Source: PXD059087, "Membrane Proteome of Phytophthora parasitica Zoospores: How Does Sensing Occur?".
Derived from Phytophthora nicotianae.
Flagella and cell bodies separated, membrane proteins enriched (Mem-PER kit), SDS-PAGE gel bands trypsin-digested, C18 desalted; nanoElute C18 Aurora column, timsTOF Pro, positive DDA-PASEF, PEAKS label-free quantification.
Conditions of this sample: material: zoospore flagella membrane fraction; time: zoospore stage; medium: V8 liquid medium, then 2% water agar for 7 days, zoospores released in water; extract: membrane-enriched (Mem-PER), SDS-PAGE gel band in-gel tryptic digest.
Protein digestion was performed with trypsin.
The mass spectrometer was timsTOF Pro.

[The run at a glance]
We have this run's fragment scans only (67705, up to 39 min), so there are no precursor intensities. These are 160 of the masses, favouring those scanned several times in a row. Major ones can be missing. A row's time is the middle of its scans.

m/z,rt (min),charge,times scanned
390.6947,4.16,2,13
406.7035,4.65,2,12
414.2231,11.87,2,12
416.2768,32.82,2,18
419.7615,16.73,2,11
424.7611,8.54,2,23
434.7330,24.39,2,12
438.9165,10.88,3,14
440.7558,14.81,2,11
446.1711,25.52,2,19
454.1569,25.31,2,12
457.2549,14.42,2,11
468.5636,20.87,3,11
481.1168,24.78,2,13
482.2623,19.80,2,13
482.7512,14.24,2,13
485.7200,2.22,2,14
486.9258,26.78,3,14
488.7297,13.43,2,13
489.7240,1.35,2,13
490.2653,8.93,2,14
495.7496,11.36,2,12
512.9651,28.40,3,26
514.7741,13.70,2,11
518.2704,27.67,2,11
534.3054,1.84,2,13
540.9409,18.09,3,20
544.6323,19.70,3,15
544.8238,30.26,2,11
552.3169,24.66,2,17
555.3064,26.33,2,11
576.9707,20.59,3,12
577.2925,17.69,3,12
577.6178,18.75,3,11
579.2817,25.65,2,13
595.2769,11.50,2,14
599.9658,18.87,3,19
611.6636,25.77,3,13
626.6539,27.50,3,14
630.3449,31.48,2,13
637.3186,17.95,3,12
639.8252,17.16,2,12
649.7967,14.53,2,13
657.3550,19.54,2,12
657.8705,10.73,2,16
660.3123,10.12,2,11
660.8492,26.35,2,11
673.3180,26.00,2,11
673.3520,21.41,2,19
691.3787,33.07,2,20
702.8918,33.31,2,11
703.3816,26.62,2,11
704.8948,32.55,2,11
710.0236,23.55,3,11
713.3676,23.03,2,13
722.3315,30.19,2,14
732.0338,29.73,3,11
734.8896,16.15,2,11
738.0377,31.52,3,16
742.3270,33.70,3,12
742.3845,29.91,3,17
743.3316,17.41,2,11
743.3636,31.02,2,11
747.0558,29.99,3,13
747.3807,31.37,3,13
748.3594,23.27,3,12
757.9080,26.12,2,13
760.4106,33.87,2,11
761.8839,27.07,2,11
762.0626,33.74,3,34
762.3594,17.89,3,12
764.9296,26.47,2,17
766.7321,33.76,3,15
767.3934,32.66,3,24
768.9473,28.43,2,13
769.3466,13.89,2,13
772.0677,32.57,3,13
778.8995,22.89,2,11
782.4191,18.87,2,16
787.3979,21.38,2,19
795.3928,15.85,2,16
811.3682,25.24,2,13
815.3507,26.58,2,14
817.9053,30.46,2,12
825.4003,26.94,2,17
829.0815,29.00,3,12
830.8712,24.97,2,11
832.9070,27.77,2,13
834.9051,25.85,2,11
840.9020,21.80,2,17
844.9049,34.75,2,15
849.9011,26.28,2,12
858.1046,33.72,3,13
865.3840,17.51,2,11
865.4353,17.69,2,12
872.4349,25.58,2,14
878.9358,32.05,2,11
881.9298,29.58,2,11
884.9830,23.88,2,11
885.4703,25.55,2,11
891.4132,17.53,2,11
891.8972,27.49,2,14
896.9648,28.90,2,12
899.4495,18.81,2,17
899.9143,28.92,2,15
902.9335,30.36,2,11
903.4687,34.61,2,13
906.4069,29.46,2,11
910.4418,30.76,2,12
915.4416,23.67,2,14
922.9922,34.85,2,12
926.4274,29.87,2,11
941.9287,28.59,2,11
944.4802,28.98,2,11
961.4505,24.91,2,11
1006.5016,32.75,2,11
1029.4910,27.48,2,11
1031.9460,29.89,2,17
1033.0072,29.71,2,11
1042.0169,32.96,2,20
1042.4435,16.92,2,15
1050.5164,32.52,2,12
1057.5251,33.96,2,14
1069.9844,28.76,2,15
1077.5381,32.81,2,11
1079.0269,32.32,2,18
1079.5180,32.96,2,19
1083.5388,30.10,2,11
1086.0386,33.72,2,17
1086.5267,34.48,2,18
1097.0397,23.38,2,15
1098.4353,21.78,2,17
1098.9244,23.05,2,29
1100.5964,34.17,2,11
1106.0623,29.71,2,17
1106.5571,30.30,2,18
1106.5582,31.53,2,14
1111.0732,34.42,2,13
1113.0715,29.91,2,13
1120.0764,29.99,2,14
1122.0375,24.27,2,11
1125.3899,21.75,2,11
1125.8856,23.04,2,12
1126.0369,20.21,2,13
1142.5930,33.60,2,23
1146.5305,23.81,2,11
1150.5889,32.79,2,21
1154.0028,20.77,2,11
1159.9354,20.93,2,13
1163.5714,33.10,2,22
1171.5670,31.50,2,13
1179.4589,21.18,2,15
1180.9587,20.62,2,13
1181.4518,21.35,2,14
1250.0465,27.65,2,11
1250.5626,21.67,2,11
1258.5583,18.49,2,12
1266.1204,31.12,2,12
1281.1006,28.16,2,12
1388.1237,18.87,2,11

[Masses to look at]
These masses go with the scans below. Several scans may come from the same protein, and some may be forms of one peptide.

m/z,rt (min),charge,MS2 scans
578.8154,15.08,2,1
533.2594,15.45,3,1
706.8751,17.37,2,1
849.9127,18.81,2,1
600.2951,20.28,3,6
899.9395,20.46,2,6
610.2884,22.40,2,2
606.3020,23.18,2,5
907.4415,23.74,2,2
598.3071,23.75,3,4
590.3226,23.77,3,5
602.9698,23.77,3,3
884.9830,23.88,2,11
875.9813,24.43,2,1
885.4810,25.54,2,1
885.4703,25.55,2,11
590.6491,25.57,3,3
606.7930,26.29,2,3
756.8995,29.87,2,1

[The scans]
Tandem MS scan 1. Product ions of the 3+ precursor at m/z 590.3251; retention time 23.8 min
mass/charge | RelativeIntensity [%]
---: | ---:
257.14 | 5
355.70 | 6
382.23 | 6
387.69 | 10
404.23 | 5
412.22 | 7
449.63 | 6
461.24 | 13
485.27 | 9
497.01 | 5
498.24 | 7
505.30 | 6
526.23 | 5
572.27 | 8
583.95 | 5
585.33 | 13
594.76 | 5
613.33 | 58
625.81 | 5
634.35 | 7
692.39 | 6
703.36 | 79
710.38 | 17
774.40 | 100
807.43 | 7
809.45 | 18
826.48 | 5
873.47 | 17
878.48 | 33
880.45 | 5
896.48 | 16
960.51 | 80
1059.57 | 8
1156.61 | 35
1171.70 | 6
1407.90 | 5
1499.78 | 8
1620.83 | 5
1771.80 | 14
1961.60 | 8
Explained peaks:
461.24: y4
703.36: y6 +IE
774.40: y7 +A
873.47: y8 +V
960.51: y9 +S
1059.57: y10 +V
1156.61: y11 +P
1499.78: y14 +SQQ
485.27: b5
613.33: b6 +Q
710.38: b7 +P
809.45: b8 +V
896.48: b9 +S
572.27: y5-H2O
692.39: b7-H2O
878.48: b9-H2O
412.22: internal-QPVS
ID: VAVSQQPVSVAIEADQK - almost certain, 99%
Protein: Peptidase C1A papain C-terminal domain-containing protein (L917_10703, W2KZW9)

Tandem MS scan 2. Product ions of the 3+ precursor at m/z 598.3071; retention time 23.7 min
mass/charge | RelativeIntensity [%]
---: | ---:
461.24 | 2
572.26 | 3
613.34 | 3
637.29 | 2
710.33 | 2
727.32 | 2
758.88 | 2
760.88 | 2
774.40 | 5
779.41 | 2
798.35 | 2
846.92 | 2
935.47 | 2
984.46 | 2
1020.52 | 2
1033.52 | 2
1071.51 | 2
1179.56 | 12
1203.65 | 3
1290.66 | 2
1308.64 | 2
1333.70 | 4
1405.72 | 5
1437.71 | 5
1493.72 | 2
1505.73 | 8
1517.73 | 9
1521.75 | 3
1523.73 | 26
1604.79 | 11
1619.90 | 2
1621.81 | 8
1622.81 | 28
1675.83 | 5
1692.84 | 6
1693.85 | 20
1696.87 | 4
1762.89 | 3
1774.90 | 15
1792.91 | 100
Against scan 1, the neutral mass is about 23.95 Da heavier. The peaks in common include that scan's b6 and y4. Moved by the same mass: that scan's y6 to 727.32, y7 to 798.35, y9 to 984.46, y14 to 1523.73.
Explained peaks:
461.24: y4
727.32: y6 +IE[Cation:Al]
798.35: y7 +A
984.46: y9 +SV
1308.64: y12 +QPV
1523.73: y14 +SQ
1622.81: y15 +V
1693.85: y16 +A
613.34: b6
710.33: y13-NH3++
1505.73: y14-H2O
1604.79: y15-H2O
1675.83: y16-H2O
1792.91: precursor
ID: VAVSQQPVSVAIEADQK, carrying an aluminium ion in place of three protons (+23.958 Da) at an undetermined site - highly likely, 90%
Protein: Peptidase C1A papain C-terminal domain-containing protein (L917_10703, W2KZW9)

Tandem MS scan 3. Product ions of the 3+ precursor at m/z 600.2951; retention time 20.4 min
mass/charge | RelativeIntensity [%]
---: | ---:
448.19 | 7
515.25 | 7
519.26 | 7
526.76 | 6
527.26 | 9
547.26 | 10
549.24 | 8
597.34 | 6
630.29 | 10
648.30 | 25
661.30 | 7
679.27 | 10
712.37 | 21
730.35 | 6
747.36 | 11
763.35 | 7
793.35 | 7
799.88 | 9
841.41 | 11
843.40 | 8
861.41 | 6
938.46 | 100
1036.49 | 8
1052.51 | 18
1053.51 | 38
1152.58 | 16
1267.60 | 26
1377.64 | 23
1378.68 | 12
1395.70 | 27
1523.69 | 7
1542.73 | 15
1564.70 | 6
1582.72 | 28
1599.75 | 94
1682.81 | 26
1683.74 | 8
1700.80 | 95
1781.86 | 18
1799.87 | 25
Explained peaks:
597.34: y5
712.37: y6 +D
841.41: y7 +Q[Deamidated]
938.46: y8 +P
1052.51: y9 +N
526.76: y9++
799.88: y14++
648.30: b6
747.36: b7 +V
861.41: b8 +N
1377.64: y12-NH3
630.29: b6-H2O
843.40: b8-H2O
448.19: internal-GFQD
679.27: internal-PQ[Deamidated]DEHA
ID: VTGFQDVNPQ[Deamidated]DEHALK - highly likely, 90%
Protein: Peptidase C1A papain C-terminal domain-containing protein (L917_10703, W2KZW9)

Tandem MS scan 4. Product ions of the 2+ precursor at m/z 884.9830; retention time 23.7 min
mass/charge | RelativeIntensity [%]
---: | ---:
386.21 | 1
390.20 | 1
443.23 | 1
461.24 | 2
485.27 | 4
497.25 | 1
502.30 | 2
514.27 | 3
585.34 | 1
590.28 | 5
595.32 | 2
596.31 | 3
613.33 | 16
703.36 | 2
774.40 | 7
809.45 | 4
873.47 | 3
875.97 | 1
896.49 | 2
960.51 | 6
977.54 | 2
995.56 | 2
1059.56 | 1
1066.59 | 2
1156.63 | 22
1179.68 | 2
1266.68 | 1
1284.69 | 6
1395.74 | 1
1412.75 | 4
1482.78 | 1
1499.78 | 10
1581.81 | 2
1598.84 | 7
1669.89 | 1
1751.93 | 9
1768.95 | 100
The same neutral mass as scan 1, in a different charge state and at about the same time. The peaks in common include that scan's y4, y6, y7, y8, y9, y10, y11 and y14.
Explained peaks:
390.20: y3 +DQK
461.24: y4 +A
590.28: y5 +E
703.36: y6 +I
774.40: y7 +A
873.47: y8 +V
960.51: y9 +S
1059.56: y10 +V
1156.63: y11 +P
1284.69: y12 +Q
1412.75: y13 +Q
1499.78: y14 +S
1598.84: y15 +V
1669.89: y16 +A
485.27: b5
613.33: b6 +Q
809.45: b8 +PV
896.49: b9 +S
995.56: b10 +V
1066.59: b11 +A
1179.68: b12 +I
443.23: y4-H2O
1266.68: y12-H2O
1581.81: y15-NH3
595.32: b6-H2O
596.31: b6-NH3
977.54: b10-H2O
585.34: a6
875.97: precursor-H2O++
1768.95: precursor
ID: VAVSQQPVSVAIEADQK - almost certain, 99%
Protein: Peptidase C1A papain C-terminal domain-containing protein (L917_10703, W2KZW9)

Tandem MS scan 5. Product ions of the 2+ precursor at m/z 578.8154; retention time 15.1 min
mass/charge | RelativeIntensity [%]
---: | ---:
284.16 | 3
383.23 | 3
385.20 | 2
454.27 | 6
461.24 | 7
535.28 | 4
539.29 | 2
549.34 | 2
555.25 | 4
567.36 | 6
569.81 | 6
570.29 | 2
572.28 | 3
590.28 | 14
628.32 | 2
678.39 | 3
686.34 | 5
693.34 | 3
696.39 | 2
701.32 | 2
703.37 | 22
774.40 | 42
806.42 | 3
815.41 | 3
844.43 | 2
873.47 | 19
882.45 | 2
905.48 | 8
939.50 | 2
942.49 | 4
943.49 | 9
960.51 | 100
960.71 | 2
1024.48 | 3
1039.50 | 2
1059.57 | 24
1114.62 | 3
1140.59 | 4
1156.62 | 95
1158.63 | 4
Compared with scan 4, the neutral mass is about 612.34 Da lighter. The peaks in common include that scan's y4, y5, y6, y7, y8, y9 and y10. Shifted by that mass: that scan's b9 to 284.16 (b3 here), b10 to 383.23 (b4 here).
Explained peaks:
461.24: y4
590.28: y5 +E
703.37: y6 +I
774.40: y7 +A
873.47: y8 +V
960.51: y9 +S
1059.57: y10 +V
284.16: b3 +PVS
383.23: b4 +V
454.27: b5 +A
567.36: b6 +I
696.39: b7 +E
882.45: b9 +AD
572.28: y5-H2O
686.34: y6-NH3
942.49: y9-H2O
943.49: y9-NH3
549.34: b6-H2O
678.39: b7-H2O
569.81: precursor-H2O++
570.29: precursor-NH3++
1156.62: precursor
ID: PVSVAIEADQK - almost certain, 99%
Protein: Peptidase C1A papain C-terminal domain-containing protein (L917_10703, W2KZW9)

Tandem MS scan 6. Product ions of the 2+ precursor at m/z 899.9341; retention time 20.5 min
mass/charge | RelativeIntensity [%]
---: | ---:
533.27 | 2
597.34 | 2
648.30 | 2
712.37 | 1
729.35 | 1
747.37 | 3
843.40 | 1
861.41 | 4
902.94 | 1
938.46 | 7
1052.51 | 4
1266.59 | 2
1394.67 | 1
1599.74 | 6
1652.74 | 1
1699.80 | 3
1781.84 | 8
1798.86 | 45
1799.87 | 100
The same neutral mass as scan 3, in a different charge state and at about the same time. The peaks in common include that scan's b6, b7, b8, y5, y6, y8 and y9.
Explained peaks:
597.34: y5
712.37: y6 +D
938.46: y8 +PQ[Deamidated]
1052.51: y9 +N
1266.59: y11 +DV
1394.67: y12 +Q
1699.80: y15 +TGF
533.27: b5
648.30: b6 +D
747.37: b7 +V
861.41: b8 +N
1652.74: b15
729.35: b7-H2O
843.40: b8-H2O
1798.86: precursor
ID: VTGFQDVNPQ[Deamidated]DEHALK - highly likely, 95%
Protein: Peptidase C1A papain C-terminal domain-containing protein (L917_10703, W2KZW9)

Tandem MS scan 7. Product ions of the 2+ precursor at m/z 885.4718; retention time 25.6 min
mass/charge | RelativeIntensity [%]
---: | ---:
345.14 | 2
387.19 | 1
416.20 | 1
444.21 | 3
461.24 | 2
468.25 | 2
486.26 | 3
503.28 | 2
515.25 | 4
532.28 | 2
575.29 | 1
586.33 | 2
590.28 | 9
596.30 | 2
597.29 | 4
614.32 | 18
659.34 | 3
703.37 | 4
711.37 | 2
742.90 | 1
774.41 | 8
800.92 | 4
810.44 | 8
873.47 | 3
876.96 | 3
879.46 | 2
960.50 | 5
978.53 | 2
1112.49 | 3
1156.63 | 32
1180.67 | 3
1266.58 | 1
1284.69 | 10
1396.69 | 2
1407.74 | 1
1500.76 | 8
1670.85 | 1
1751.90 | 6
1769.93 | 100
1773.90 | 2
Relative to scan 1, the neutral mass is about 0.98 Da heavier. The peaks in common include that scan's y4, y6, y7, y8 and y11. Shifted by that mass: scan 1's b6 to 614.32, b7 to 711.37, b8 to 810.44, y14 to 1500.76.
Explained peaks:
461.24: y4
590.28: y5 +E
703.37: y6 +I
774.41: y7 +A
873.47: y8 +V
1156.63: y11 +PVS
1284.69: y12 +Q
1500.76: y14 +SQ[Deamidated]
486.26: b5
614.32: b6 +Q
711.37: b7 +P
810.44: b8 +V
1180.67: b12
444.21: y4-NH3
1396.69: y13-NH3
468.25: b5-H2O
596.30: b6-H2O
597.29: b6-NH3
879.46: b9-H2O
978.53: b10-H2O
586.33: a6
876.96: precursor-NH3++
1769.93: precursor
387.19: internal-AVSQ[Deamidated]
ID: VAVSQ[Deamidated]QPVSVAIEADQK - highly likely, 95%
Protein: Peptidase C1A papain C-terminal domain-containing protein (L917_10703, W2KZW9)

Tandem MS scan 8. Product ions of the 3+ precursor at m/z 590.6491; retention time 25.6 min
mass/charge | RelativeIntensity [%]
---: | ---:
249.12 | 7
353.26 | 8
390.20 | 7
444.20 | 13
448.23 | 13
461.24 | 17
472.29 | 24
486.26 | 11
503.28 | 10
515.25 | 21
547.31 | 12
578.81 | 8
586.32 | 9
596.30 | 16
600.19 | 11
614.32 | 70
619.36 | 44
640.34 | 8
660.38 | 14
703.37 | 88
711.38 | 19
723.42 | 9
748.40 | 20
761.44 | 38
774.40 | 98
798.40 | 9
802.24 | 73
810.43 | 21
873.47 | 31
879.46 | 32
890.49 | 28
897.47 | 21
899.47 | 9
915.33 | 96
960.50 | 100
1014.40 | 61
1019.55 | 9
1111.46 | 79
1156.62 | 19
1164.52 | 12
The same neutral mass as scan 7, in a different charge state and at about the same time. Shared peaks include that scan's b6, b7, b8, y4, y6, y7, y8 and y11.
Explained peaks:
390.20: y3 +DQK
461.24: y4 +A
703.37: y6 +IE
774.40: y7 +A
873.47: y8 +V
960.50: y9 +S
1156.62: y11 +PV
578.81: y11++
486.26: b5
614.32: b6 +Q
711.38: b7 +P
810.43: b8 +V
897.47: b9 +S
444.20: y4-NH3
596.30: b6-H2O
879.46: b9-H2O
586.32: a6
ID: VAVSQ[Deamidated]QPVSVAIEADQK - more likely than not, 75% or VAVSQQ[Deamidated]PVSVAIEADQK - less likely, 20%
The peaks do not settle the modification site.
Protein: Peptidase C1A papain C-terminal domain-containing protein (L917_10703, W2KZW9)

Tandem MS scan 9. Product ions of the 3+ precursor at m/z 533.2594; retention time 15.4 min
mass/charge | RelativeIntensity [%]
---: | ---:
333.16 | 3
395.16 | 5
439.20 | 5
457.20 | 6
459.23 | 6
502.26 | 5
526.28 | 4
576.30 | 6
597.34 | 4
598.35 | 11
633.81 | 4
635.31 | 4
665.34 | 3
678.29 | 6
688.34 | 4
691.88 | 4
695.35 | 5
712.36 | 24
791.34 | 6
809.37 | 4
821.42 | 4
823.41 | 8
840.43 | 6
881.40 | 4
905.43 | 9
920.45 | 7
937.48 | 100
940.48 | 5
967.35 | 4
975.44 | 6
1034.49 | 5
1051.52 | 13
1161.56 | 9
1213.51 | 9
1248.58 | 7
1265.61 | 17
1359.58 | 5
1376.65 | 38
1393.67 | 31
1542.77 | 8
Explained peaks:
597.34: y5
712.36: y6 +D
840.43: y7 +Q
937.48: y8 +P
1051.52: y9 +N
1265.61: y11 +DV
1393.67: y12 +Q
333.16: b3 +GFQ
823.41: y7-NH3
920.45: y8-NH3
1034.49: y9-NH3
1248.58: y11-NH3
1376.65: y12-NH3
688.34: y12-H2O++
457.20: internal-QDVN
ID: GFQDVNPQDEHALK - almost certain, 99%
Protein: Peptidase C1A papain C-terminal domain-containing protein (L917_10703, W2KZW9)

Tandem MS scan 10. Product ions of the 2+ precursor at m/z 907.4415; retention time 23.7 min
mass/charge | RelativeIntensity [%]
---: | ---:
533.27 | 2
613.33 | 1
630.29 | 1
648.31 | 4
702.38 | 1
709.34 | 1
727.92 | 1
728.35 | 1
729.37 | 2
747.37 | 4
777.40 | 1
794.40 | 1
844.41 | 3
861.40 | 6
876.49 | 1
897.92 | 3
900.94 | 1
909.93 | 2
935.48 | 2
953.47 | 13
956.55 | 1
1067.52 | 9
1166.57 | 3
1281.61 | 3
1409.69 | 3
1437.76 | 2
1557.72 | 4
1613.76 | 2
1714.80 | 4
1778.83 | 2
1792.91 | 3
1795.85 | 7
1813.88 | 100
Relative to scan 3, the neutral mass is about 15.00 Da heavier. The peaks in common include that scan's b6, b7 and b8. Moved by the same mass: scan 3's y8 to 953.47, y9 to 1067.52.
Explained peaks:
613.33: y5
728.35: y6 +D
953.47: y8 +PQ
1067.52: y9 +N
1166.57: y10 +V
1281.61: y11 +D
1409.69: y12 +Q
1613.76: y14 +GF
1714.80: y15 +T
533.27: b5
648.31: b6 +D
747.37: b7 +V
861.40: b8 +N
630.29: b6-H2O
729.37: b7-H2O
1813.88: precursor
ID: VTGFQDVNPQDEH[Oxidation]ALK - more likely than not, 70%
Protein: Peptidase C1A papain C-terminal domain-containing protein (L917_10703, W2KZW9), if the peptide is right

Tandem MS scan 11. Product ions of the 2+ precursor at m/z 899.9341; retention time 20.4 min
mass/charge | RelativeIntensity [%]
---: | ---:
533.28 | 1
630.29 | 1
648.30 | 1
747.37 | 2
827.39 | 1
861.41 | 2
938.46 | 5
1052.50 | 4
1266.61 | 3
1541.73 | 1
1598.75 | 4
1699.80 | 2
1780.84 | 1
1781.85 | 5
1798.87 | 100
The same precursor as scan 6 and at about the same time. Recurring here: scan 6's b5, b6, b7, b8, y8, y9, y11 and y15.
Explained peaks:
938.46: y8
1052.50: y9 +N
1266.61: y11 +DV
1541.73: y13 +FQ
1598.75: y14 +G
1699.80: y15 +T
533.28: b5
648.30: b6 +D
747.37: b7 +V
861.41: b8 +N
630.29: b6-H2O
1798.87: precursor
ID: VTGFQDVNPQ[Deamidated]DEHALK - more likely than not, 80%
Protein: Peptidase C1A papain C-terminal domain-containing protein (L917_10703, W2KZW9), if the peptide is right

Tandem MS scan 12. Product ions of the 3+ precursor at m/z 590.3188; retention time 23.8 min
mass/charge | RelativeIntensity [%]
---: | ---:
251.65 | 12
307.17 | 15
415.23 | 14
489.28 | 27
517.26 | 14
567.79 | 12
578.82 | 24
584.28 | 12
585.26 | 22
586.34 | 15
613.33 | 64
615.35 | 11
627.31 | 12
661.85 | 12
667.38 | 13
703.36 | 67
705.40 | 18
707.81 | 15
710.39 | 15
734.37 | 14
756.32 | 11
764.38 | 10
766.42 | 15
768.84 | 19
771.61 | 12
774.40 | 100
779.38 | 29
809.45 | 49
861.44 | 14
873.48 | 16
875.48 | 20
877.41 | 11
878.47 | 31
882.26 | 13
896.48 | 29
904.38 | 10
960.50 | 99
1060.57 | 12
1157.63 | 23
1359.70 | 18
The same neutral mass as scan 4, at another charge and at about the same time. Shared peaks include scan 4's b6, b8, b9, y6, y7, y8 and y9.
Explained peaks:
703.36: y6
774.40: y7 +A
873.48: y8 +V
960.50: y9 +S
578.82: y11++ +PV
613.33: b6
710.39: b7 +P
809.45: b8 +V
896.48: b9 +S
878.47: b9-H2O
ID: VAVSQQPVSVAIEADQK - highly likely, 90%
Protein: Peptidase C1A papain C-terminal domain-containing protein (L917_10703, W2KZW9)

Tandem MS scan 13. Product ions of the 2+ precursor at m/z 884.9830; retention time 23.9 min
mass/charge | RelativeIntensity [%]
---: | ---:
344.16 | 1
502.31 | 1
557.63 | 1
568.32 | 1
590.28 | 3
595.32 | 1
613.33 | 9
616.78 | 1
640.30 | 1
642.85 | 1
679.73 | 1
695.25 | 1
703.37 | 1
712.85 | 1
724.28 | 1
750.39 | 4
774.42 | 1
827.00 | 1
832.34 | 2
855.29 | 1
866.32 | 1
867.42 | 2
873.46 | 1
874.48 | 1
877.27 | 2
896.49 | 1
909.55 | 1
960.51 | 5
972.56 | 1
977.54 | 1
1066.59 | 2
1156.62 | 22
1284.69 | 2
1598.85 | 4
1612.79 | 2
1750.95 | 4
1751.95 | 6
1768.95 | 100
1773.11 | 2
Same precursor as scan 4 and at about the same time. Recurring here: that scan's b11, y5, y6, y8, y9, y11, y12 and y15.
Explained peaks:
590.28: y5
703.37: y6 +I
873.46: y8 +VA
960.51: y9 +S
1156.62: y11 +PV
1284.69: y12 +Q
642.85: y12++
750.39: y14++ +SQ
1598.85: y15 +V
613.33: b6
896.49: b9 +PVS
1066.59: b11 +VA
595.32: b6-H2O
977.54: b10-H2O
1768.95: precursor
344.16: internal-SQQ
ID: VAVSQQPVSVAIEADQK - almost certain, 99%
Protein: Peptidase C1A papain C-terminal domain-containing protein (L917_10703, W2KZW9)

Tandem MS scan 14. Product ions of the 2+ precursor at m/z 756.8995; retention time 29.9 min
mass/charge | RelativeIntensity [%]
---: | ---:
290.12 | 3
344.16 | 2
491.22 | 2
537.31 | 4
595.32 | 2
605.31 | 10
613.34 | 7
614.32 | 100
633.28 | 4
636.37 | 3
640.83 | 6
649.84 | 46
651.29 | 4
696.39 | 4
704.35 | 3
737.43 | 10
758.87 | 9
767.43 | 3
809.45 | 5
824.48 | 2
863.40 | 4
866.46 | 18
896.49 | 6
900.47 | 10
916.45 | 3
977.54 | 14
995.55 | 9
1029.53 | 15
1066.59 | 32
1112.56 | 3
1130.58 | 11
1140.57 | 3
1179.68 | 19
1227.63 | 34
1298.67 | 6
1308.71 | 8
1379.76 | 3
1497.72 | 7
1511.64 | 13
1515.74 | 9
Against scan 12, this peptide measures about 256.15 Da lighter. The peaks in common include scan 12's b6, b8 and b9. Moved by the same mass: scan 12's y9 to 704.35 (y7 here).
Explained peaks:
704.35: y7
900.47: y9 +PV
613.34: b6
809.45: b8 +PV
896.49: b9 +S
995.55: b10 +V
1066.59: b11 +A
1179.68: b12 +I
1308.71: b13 +E
1379.76: b14 +A
595.32: b6-H2O
977.54: b10-H2O
344.16: internal-SQQ
ID: VAVSQQPVSVAIEAD - almost certain, 99%
Protein: Peptidase C1A papain C-terminal domain-containing protein (L917_10703, W2KZW9)

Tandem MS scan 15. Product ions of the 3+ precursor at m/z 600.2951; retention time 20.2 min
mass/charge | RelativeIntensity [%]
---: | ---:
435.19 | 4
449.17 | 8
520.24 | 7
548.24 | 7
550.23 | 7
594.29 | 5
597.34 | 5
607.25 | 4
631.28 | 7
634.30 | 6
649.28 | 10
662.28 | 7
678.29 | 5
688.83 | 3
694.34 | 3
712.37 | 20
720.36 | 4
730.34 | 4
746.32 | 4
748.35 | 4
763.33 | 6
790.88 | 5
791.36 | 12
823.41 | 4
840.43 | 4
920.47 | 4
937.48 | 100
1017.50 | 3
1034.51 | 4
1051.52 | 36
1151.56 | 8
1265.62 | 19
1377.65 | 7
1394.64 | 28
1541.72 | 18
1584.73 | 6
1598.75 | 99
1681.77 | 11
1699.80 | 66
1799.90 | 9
Same neutral mass as scan 6, in a different charge state and at about the same time. A modification may sit on another residue here, which would move the fragments between the two sites. Shared peaks include that scan's y5, y6 and y15.
Explained peaks:
597.34: y5
712.37: y6 +D
840.43: y7 +Q
937.48: y8 +P
1051.52: y9 +N
1265.62: y11 +DV
1541.72: y13 +FQ[Deamidated]
1598.75: y14 +G
1699.80: y15 +T
649.28: b6
748.35: b7 +V
694.34: y6-H2O
823.41: y7-NH3
1034.51: y9-NH3
1377.65: y12-NH3
688.83: y12-H2O++
790.88: y14-H2O++
791.36: y14-NH3++
1681.77: y15-H2O
631.28: b6-H2O
730.34: b7-H2O
720.36: a7
594.29: precursor-H2O+++
435.19: internal-TGFQ[Deamidated]
449.17: internal-GFQ[Deamidated]D
607.25: internal-PQDEH
678.29: internal-PQDEHA
ID: VTGFQ[Deamidated]DVNPQDEHALK - highly likely, 95%
Protein: Peptidase C1A papain C-terminal domain-containing protein (L917_10703, W2KZW9)

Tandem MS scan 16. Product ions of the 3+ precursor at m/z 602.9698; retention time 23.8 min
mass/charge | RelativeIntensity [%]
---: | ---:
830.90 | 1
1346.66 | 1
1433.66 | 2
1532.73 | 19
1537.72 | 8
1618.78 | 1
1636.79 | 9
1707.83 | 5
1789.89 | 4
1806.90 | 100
Explained peaks:
1537.72: y14
1636.79: y15 +V
1707.83: y16 +A
1346.66: b13
1532.73: b15 +AD
1433.66: y13-NH3
1618.78: y15-H2O
1806.90: precursor
ID: VAVSQQPVSVAIEADQK + a calcium ion in place of two protons (+37.947 Da) (site open) - about even, 40%
Protein: Peptidase C1A papain C-terminal domain-containing protein (L917_10703, W2KZW9), if the peptide is right

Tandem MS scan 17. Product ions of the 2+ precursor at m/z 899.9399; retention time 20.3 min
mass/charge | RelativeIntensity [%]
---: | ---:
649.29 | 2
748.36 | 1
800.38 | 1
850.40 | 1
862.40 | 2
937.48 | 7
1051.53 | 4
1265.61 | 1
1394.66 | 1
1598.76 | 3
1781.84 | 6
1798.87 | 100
The same neutral mass as scan 15, in a different charge state and at about the same time. The peaks in common include that scan's b6, b7, y8, y9, y11 and y14.
Explained peaks:
937.48: y8
1051.53: y9 +N
1265.61: y11 +DV
1394.66: y12 +Q[Deamidated]
1598.76: y14 +GF
850.40: y15++ +T
649.29: b6
748.36: b7 +V
862.40: b8 +N
1798.87: precursor
ID: VTGFQ[Deamidated]DVNPQDEHALK - highly likely, 90%
Protein: Peptidase C1A papain C-terminal domain-containing protein (L917_10703, W2KZW9)

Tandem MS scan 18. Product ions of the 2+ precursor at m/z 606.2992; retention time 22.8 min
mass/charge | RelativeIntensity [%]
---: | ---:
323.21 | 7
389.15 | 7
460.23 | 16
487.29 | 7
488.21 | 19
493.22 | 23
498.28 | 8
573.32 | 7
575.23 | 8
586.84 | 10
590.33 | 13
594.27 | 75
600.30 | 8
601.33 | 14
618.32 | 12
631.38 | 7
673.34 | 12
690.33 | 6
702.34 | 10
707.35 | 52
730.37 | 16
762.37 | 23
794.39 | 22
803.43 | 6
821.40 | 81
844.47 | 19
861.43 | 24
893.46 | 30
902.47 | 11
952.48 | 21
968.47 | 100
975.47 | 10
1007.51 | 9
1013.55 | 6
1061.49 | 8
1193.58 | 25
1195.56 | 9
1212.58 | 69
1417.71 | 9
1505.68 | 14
Explained peaks:
493.22: y4
594.27: y5 +T
707.35: y6 +L
821.40: y7 +N
968.47: y8 +F
618.32: b6
690.33: y6-NH3
488.21: b5-NH3
702.34: b7-NH3
590.33: a6
ID: SGVFNLTC[Carbamidomethyl]GTR - almost certain, 99%
Protein: Peptidase C1A papain C-terminal domain-containing protein (L917_10703, W2KZW9)

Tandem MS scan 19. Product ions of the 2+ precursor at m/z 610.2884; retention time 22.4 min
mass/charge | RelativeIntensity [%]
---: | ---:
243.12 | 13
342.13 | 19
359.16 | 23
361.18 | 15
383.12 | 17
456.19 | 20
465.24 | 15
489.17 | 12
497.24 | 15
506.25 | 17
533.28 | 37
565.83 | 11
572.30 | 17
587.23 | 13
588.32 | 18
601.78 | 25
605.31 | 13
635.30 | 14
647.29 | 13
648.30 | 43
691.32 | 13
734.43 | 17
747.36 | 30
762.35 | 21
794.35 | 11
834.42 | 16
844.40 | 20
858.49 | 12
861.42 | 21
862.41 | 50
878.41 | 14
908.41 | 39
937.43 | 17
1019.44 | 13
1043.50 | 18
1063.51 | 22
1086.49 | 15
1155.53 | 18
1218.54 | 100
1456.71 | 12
Relative to scan 6, this peptide measures about 579.29 Da lighter. Shared peaks include scan 6's b5, b6, b7 and b8.
Explained peaks:
359.16: y3 +PQD
1019.44: y9
533.28: b5
648.30: b6 +D
747.36: b7 +V
861.42: b8 +N
342.13: y3-NH3
ID: VTGFQDVNPQD - almost certain, 99%
Protein: Peptidase C1A papain C-terminal domain-containing protein (L917_10703, W2KZW9)

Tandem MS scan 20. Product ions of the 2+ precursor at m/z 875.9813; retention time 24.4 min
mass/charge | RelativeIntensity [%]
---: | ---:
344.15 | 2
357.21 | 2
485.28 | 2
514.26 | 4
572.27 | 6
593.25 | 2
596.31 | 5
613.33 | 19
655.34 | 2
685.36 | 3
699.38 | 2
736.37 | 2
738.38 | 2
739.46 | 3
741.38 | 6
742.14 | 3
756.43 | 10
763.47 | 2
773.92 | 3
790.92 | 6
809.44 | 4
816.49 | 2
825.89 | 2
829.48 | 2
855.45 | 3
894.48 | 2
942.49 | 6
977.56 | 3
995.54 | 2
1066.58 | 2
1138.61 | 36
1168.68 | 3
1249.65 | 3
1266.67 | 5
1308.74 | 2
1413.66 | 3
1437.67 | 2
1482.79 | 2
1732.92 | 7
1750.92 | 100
Compared with scan 4, this peptide measures about 18.00 Da lighter. Recurring here: that scan's b5, b6, b8, b10 and b11. Moved by the same mass: scan 4's y5 to 572.27, y6 to 685.36, y8 to 855.45, y9 to 942.49, y11 to 1138.61.
Explained peaks:
572.27: y5
685.36: y6 +I
855.45: y8 +VA
942.49: y9 +S
1138.61: y11 +PV
1266.67: y12 +Q
741.38: y14++ +SQ
790.92: y15++ +V
357.21: b4
485.28: b5 +Q
613.33: b6 +Q
809.44: b8 +PV
995.54: b10 +SV
1066.58: b11 +A
738.38: y7-H2O
1249.65: y12-NH3
596.31: b6-NH3
977.56: b10-H2O
ID: VAVSQQPVSVAIEAD[Dehydrated]QK - about even, 60% or VAVSQQPVSVAIE[Dehydrated]ADQK - less likely, 25%
The peaks do not settle the modification site.
Protein: Peptidase C1A papain C-terminal domain-containing protein (L917_10703, W2KZW9)

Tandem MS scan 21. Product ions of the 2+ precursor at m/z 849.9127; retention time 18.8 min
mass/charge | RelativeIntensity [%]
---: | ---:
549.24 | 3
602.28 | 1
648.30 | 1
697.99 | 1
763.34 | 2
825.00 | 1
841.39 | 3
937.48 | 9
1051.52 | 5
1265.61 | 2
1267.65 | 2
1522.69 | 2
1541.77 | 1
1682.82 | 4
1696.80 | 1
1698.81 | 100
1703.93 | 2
Compared with scan 9, the neutral mass is about 101.05 Da heavier. The peaks in common include scan 9's y8, y9 and y11.
Explained peaks:
937.48: y8
1051.52: y9 +N
1265.61: y11 +DV
549.24: b5
648.30: b6 +V
841.39: precursor-NH3++
1698.81: precursor
ID: TGFQDVNPQDEHALK - highly likely, 90%
Protein: Peptidase C1A papain C-terminal domain-containing protein (L917_10703, W2KZW9)

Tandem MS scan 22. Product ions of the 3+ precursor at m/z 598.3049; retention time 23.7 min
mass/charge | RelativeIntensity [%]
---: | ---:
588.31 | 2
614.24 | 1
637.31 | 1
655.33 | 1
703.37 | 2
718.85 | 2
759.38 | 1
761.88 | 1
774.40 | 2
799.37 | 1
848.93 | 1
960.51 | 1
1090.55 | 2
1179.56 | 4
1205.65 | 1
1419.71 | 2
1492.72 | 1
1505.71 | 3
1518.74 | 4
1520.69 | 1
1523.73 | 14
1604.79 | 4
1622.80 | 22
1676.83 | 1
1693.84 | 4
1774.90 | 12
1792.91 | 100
Explained peaks: none made
ID: no peptide assigned

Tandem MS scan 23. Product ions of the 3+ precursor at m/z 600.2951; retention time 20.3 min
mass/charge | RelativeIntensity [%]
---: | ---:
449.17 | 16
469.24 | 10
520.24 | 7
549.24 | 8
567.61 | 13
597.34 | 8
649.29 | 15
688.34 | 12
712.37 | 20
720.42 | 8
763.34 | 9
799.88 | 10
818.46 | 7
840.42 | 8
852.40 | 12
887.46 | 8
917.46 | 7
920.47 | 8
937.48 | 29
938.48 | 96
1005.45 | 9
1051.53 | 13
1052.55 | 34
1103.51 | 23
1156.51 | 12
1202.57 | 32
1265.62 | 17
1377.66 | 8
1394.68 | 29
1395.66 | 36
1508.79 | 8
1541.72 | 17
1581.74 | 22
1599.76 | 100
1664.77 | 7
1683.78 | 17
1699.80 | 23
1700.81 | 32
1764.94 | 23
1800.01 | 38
The same precursor as scan 3 and at about the same time. A modification may sit on another residue here, which would move the fragments between the two sites. Recurring here: scan 3's y5, y6 and y14++.
Explained peaks:
597.34: y5
712.37: y6 +D
840.42: y7 +Q
937.48: y8 +P
469.24: y8++
1051.53: y9 +N
1265.62: y11 +DV
1394.68: y12 +Q[Deamidated]
1541.72: y13 +F
799.88: y14++ +G
1699.80: y15 +T
649.29: b6
920.47: y8-NH3
1377.66: y12-NH3
1581.74: y14-NH3
449.17: internal-GFQ[Deamidated]D
1700.81: y15 iso1
ID: VTGFQ[Deamidated]DVNPQDEHALK - highly likely, 95%
Protein: Peptidase C1A papain C-terminal domain-containing protein (L917_10703, W2KZW9)

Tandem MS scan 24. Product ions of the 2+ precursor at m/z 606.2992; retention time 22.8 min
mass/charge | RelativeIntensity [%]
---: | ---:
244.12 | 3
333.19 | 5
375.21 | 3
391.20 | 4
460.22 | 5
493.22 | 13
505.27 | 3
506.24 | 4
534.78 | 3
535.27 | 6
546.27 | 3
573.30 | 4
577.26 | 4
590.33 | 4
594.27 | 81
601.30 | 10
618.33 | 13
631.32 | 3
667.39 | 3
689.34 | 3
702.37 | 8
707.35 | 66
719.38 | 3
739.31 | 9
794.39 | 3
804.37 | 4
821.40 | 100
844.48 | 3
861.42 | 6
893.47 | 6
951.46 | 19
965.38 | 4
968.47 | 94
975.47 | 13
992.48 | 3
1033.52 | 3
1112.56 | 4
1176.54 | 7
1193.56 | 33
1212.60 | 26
Same precursor as scan 18 and at about the same time. The peaks in common include scan 18's b6, y4, y5, y6, y7 and y8.
Explained peaks:
333.19: y3 +GTR
493.22: y4 +C[Carbamidomethyl]
594.27: y5 +T
707.35: y6 +L
821.40: y7 +N
968.47: y8 +F
391.20: b4
618.33: b6 +NL
719.38: b7 +T
804.37: y7-NH3
601.30: b6-NH3
590.33: a6
ID: SGVFNLTC[Carbamidomethyl]GTR - almost certain, 99%
Protein: Peptidase C1A papain C-terminal domain-containing protein (L917_10703, W2KZW9)

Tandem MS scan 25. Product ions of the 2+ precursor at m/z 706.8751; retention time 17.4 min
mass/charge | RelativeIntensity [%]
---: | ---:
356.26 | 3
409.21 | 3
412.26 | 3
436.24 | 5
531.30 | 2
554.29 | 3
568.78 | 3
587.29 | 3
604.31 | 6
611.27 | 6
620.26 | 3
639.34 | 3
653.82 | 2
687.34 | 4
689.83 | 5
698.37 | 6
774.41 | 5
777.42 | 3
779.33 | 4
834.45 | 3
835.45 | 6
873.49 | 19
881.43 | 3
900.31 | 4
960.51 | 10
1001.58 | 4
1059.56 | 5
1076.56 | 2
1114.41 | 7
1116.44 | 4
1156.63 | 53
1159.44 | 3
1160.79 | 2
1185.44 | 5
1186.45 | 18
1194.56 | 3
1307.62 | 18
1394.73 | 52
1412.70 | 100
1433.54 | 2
Explained peaks:
774.41: y7
960.51: y9 +SV
1059.56: y10 +V
1156.63: y11 +P
639.34: b6
698.37: precursor-NH3++
ID: QQPVSVAIEADQK - about even, 45%
Protein: Peptidase C1A papain C-terminal domain-containing protein (L917_10703, W2KZW9), if the peptide is right

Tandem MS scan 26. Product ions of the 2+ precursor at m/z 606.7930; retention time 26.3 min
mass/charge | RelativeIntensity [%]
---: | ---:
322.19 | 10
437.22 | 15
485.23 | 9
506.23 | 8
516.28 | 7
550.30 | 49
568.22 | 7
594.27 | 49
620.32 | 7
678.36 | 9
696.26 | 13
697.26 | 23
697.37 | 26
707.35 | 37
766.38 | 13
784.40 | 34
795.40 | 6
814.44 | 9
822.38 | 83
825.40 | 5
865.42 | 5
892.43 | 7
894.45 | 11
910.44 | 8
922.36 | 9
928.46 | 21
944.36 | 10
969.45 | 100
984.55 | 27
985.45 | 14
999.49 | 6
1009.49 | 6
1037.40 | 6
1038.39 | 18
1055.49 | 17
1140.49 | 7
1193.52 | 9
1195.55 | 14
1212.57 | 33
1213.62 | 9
Relative to scan 18, this peptide measures about 0.99 Da heavier. Shared peaks include that scan's y5 and y6. Shifted by that mass: that scan's y7 to 822.38, y8 to 969.45.
Explained peaks:
594.27: y5
707.35: y6 +L
822.38: y7 +N[Deamidated]
969.45: y8 +F
485.23: y8++
506.23: b5
1212.57: precursor
ID: SGVFN[Deamidated]LTC[Carbamidomethyl]GTR - more likely than not, 80%
Protein: Peptidase C1A papain C-terminal domain-containing protein (L917_10703, W2KZW9), if the peptide is right

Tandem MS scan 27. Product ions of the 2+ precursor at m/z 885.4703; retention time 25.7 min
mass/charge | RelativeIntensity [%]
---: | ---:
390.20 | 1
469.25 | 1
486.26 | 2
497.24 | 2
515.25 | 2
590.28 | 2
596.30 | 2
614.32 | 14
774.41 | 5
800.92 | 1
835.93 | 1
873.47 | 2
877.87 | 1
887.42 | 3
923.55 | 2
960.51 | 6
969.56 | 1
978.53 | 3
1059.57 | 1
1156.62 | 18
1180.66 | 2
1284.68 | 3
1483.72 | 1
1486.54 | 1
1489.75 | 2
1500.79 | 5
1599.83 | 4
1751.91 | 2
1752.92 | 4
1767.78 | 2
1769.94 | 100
Same precursor as scan 7 and at about the same time. Recurring here: scan 7's b5, b6, b12, y5, y7, y8, y11 and y12.
Explained peaks:
590.28: y5
774.41: y7 +AI
873.47: y8 +V
960.51: y9 +S
1059.57: y10 +V
1156.62: y11 +P
1284.68: y12 +Q
1599.83: y15 +VSQ[Deamidated]
835.93: y16++ +A
486.26: b5
614.32: b6 +Q
1180.66: b12
1483.72: y14-NH3
596.30: b6-H2O
978.53: b10-H2O
1769.94: precursor
ID: VAVSQ[Deamidated]QPVSVAIEADQK - highly likely, 95%
Protein: Peptidase C1A papain C-terminal domain-containing protein (L917_10703, W2KZW9)

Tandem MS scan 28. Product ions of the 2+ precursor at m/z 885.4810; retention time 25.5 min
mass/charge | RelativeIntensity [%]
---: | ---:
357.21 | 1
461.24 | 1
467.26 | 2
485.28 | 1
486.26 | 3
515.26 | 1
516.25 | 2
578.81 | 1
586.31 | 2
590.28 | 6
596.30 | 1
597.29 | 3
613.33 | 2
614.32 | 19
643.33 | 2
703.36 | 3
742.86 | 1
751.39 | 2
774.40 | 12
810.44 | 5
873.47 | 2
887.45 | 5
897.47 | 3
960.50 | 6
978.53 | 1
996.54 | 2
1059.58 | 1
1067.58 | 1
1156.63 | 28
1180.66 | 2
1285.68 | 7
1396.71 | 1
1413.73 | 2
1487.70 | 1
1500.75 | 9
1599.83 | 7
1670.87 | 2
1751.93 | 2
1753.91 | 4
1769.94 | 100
Same precursor as scan 7 and at about the same time. A modification may sit on another residue here, which would move the fragments between the two sites. The peaks in common include scan 7's b12, y4, y5, y6, y7, y8, y11 and y14.
Explained peaks:
461.24: y4
590.28: y5 +E
703.36: y6 +I
774.40: y7 +A
873.47: y8 +V
960.50: y9 +S
1059.58: y10 +V
1156.63: y11 +P
578.81: y11++
1285.68: y12 +Q[Deamidated]
643.33: y12++
1413.73: y13 +Q
1500.75: y14 +S
1599.83: y15 +V
1670.87: y16 +A
357.21: b4
485.28: b5 +Q
614.32: b6 +Q[Deamidated]
810.44: b8 +PV
897.47: b9 +S
996.54: b10 +V
1067.58: b11 +A
1180.66: b12 +I
1396.71: y13-NH3
467.26: b5-H2O
596.30: b6-H2O
597.29: b6-NH3
978.53: b10-H2O
1769.94: precursor
ID: VAVSQQ[Deamidated]PVSVAIEADQK - highly likely, 90%
Protein: Peptidase C1A papain C-terminal domain-containing protein (L917_10703, W2KZW9)

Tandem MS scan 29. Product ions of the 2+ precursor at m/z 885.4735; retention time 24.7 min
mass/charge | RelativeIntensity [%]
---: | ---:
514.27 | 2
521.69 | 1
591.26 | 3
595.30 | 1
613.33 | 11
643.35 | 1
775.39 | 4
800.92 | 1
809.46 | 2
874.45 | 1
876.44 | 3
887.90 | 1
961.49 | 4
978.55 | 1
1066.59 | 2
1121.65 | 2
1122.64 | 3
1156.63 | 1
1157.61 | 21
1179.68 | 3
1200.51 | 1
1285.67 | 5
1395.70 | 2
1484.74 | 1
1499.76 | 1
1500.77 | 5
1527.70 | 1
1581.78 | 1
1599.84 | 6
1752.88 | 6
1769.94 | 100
The same precursor as scan 28. A modification may sit on another residue here, which would move the fragments between the two sites. Shared peaks include scan 28's y12, y14 and y15.
Explained peaks:
591.26: y5
775.39: y7 +AI
874.45: y8 +V
961.49: y9 +S
1157.61: y11 +PV
1285.67: y12 +Q
1500.77: y14 +SQ
1599.84: y15 +V
613.33: b6
809.46: b8 +PV
1066.59: b11 +SVA
1179.68: b12 +I
1395.70: y13-H2O
1769.94: precursor
ID: VAVSQQPVSVAIEADQ[Deamidated]K - highly likely, 95%
Protein: Peptidase C1A papain C-terminal domain-containing protein (L917_10703, W2KZW9)

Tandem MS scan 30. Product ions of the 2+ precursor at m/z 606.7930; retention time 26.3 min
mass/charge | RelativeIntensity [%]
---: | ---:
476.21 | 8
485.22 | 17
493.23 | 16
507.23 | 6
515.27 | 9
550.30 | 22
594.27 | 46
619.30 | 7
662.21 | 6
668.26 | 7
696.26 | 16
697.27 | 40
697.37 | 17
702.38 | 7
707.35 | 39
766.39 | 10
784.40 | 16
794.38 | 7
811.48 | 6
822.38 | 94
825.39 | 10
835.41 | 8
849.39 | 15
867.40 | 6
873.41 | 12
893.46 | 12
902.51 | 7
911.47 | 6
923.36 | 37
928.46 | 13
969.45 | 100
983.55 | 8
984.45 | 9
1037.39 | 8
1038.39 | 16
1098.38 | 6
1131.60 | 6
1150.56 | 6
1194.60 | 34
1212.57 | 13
Relative to scan 18, this peptide measures about 0.99 Da heavier. The peaks in common include scan 18's y4, y5 and y6. Moved by the same mass: scan 18's b6 to 619.30, y7 to 822.38, y8 to 969.45.
Explained peaks:
493.23: y4
594.27: y5 +T
707.35: y6 +L
822.38: y7 +N[Deamidated]
969.45: y8 +F
485.22: y8++
619.30: b6
1212.57: precursor
ID: SGVFN[Deamidated]LTC[Carbamidomethyl]GTR - almost certain, 99%
Protein: Peptidase C1A papain C-terminal domain-containing protein (L917_10703, W2KZW9)

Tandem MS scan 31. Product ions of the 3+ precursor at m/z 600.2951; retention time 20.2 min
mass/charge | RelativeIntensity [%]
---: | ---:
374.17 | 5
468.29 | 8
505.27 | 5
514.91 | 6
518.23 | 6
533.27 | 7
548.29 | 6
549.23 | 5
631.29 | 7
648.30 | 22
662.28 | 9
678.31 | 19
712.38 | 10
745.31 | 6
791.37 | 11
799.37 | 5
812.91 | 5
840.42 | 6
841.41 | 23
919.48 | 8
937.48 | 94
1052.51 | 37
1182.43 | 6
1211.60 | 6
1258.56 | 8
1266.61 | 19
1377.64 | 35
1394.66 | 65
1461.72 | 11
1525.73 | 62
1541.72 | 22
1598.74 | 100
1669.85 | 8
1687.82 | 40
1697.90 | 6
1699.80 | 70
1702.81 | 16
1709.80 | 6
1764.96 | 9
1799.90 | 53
Same precursor as scan 15 and at about the same time. A modification may sit on another residue here, which would move the fragments between the two sites. Shared peaks include scan 15's y7, y8, y13, y14 and y15.
Explained peaks:
468.29: y4
840.42: y7 +QDE
937.48: y8 +P
1052.51: y9 +N[Deamidated]
1266.61: y11 +DV
1394.66: y12 +Q
1541.72: y13 +F
1598.74: y14 +G
1699.80: y15 +T
533.27: b5
648.30: b6 +D
1377.64: y12-NH3
791.37: y14-NH3++
841.41: y15-H2O++
ID: VTGFQDVN[Deamidated]PQDEHALK - highly likely, 95%
Protein: Peptidase C1A papain C-terminal domain-containing protein (L917_10703, W2KZW9)

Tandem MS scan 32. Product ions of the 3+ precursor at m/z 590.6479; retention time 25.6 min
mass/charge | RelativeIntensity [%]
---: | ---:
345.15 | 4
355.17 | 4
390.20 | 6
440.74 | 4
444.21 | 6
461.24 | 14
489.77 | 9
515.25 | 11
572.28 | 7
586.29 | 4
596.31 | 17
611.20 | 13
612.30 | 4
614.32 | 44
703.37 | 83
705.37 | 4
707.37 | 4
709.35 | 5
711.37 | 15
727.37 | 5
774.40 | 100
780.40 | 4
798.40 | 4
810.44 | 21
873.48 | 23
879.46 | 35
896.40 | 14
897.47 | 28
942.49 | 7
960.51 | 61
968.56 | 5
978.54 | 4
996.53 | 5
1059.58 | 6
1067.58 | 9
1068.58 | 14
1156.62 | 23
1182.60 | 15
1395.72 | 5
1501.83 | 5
Same neutral mass as scan 27, at another charge and at about the same time. A modification may sit on another residue here, which would move the fragments between the two sites. Recurring here: scan 27's b6, y7, y8, y9, y10 and y11.
Explained peaks:
390.20: y3 +DQK
461.24: y4 +A
703.37: y6 +IE
774.40: y7 +A
873.48: y8 +V
960.51: y9 +S
1059.58: y10 +V
1156.62: y11 +P
707.37: y13++ +QQ[Deamidated]
614.32: b6
711.37: b7 +P
810.44: b8 +V
897.47: b9 +S
996.53: b10 +V
1067.58: b11 +A
444.21: y4-NH3
942.49: y9-H2O
1395.72: y13-H2O
596.31: b6-H2O
879.46: b9-H2O
978.54: b10-H2O
ID: VAVSQQ[Deamidated]PVSVAIEADQK - more likely than not, 65% or VAVSQ[Deamidated]QPVSVAIEADQK - less likely, 35%
The peaks do not settle the modification site.
Protein: Peptidase C1A papain C-terminal domain-containing protein (L917_10703, W2KZW9)

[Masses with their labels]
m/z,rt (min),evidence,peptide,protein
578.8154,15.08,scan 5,PVSVAIEADQK,Peptidase C1A papain C-terminal domain-containing protein (W2KZW9)
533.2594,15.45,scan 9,GFQDVNPQDEHALK,Peptidase C1A papain C-terminal domain-containing protein (W2KZW9)
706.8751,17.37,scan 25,QQPVSVAIEADQK (only a guess),"Peptidase C1A papain C-terminal domain-containing protein (W2KZW9), if the peptide is right"
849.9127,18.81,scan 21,TGFQDVNPQDEHALK,Peptidase C1A papain C-terminal domain-containing protein (W2KZW9)
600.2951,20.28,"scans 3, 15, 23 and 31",VTGFQDVN[Deamidated]PQDEHALK,Peptidase C1A papain C-terminal domain-containing protein (W2KZW9)
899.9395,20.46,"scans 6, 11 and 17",VTGFQDVNPQ[Deamidated]DEHALK,Peptidase C1A papain C-terminal domain-containing protein (W2KZW9)
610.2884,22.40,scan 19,VTGFQDVNPQD,Peptidase C1A papain C-terminal domain-containing protein (W2KZW9)
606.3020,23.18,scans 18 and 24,SGVFNLTC[Carbamidomethyl]GTR,Peptidase C1A papain C-terminal domain-containing protein (W2KZW9)
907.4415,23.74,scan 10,VTGFQDVNPQDEH[Oxidation]ALK (uncertain),"Peptidase C1A papain C-terminal domain-containing protein (W2KZW9), if the peptide is right"
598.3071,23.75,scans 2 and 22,VAVSQQPVSVAIEADQK + an aluminium ion in place of three protons (+23.958 Da) (site open),Peptidase C1A papain C-terminal domain-containing protein (W2KZW9)
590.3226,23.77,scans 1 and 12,VAVSQQPVSVAIEADQK,Peptidase C1A papain C-terminal domain-containing protein (W2KZW9)
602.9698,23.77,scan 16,"VAVSQQPVSVAIEADQK and a calcium ion in place of two protons (+37.947 Da), position not fixed by the fragments (only a guess)","Peptidase C1A papain C-terminal domain-containing protein (W2KZW9), if the peptide is right"
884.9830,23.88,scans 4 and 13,VAVSQQPVSVAIEADQK,Peptidase C1A papain C-terminal domain-containing protein (W2KZW9)
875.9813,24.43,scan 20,VAVSQQPVSVAIEAD[Dehydrated]QK (site uncertain),Peptidase C1A papain C-terminal domain-containing protein (W2KZW9)
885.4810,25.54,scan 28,VAVSQQ[Deamidated]PVSVAIEADQK,Peptidase C1A papain C-terminal domain-containing protein (W2KZW9)
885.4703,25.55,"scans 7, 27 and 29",VAVSQ[Deamidated]QPVSVAIEADQK,Peptidase C1A papain C-terminal domain-containing protein (W2KZW9)
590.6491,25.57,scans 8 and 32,VAVSQ[Deamidated]QPVSVAIEADQK (site uncertain),Peptidase C1A papain C-terminal domain-containing protein (W2KZW9)
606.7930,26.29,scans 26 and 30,SGVFN[Deamidated]LTC[Carbamidomethyl]GTR,Peptidase C1A papain C-terminal domain-containing protein (W2KZW9)
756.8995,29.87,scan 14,VAVSQQPVSVAIEAD,Peptidase C1A papain C-terminal domain-containing protein (W2KZW9)

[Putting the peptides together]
- Scans 1, 2, 3, 4, 5, 6, 7, 8, 9, 12, 13, 14, 15, 17, 18, 19, 20, 21, 23, 24, 27, 28, 29, 30, 31 and 32: 8 peptides of Peptidase C1A papain C-terminal domain-containing protein (L917_10703, W2KZW9). These scans cover residues 223-255 and 262-272 of its 535 residues. Scans 10, 11, 16, 25 and 26 may belong here too.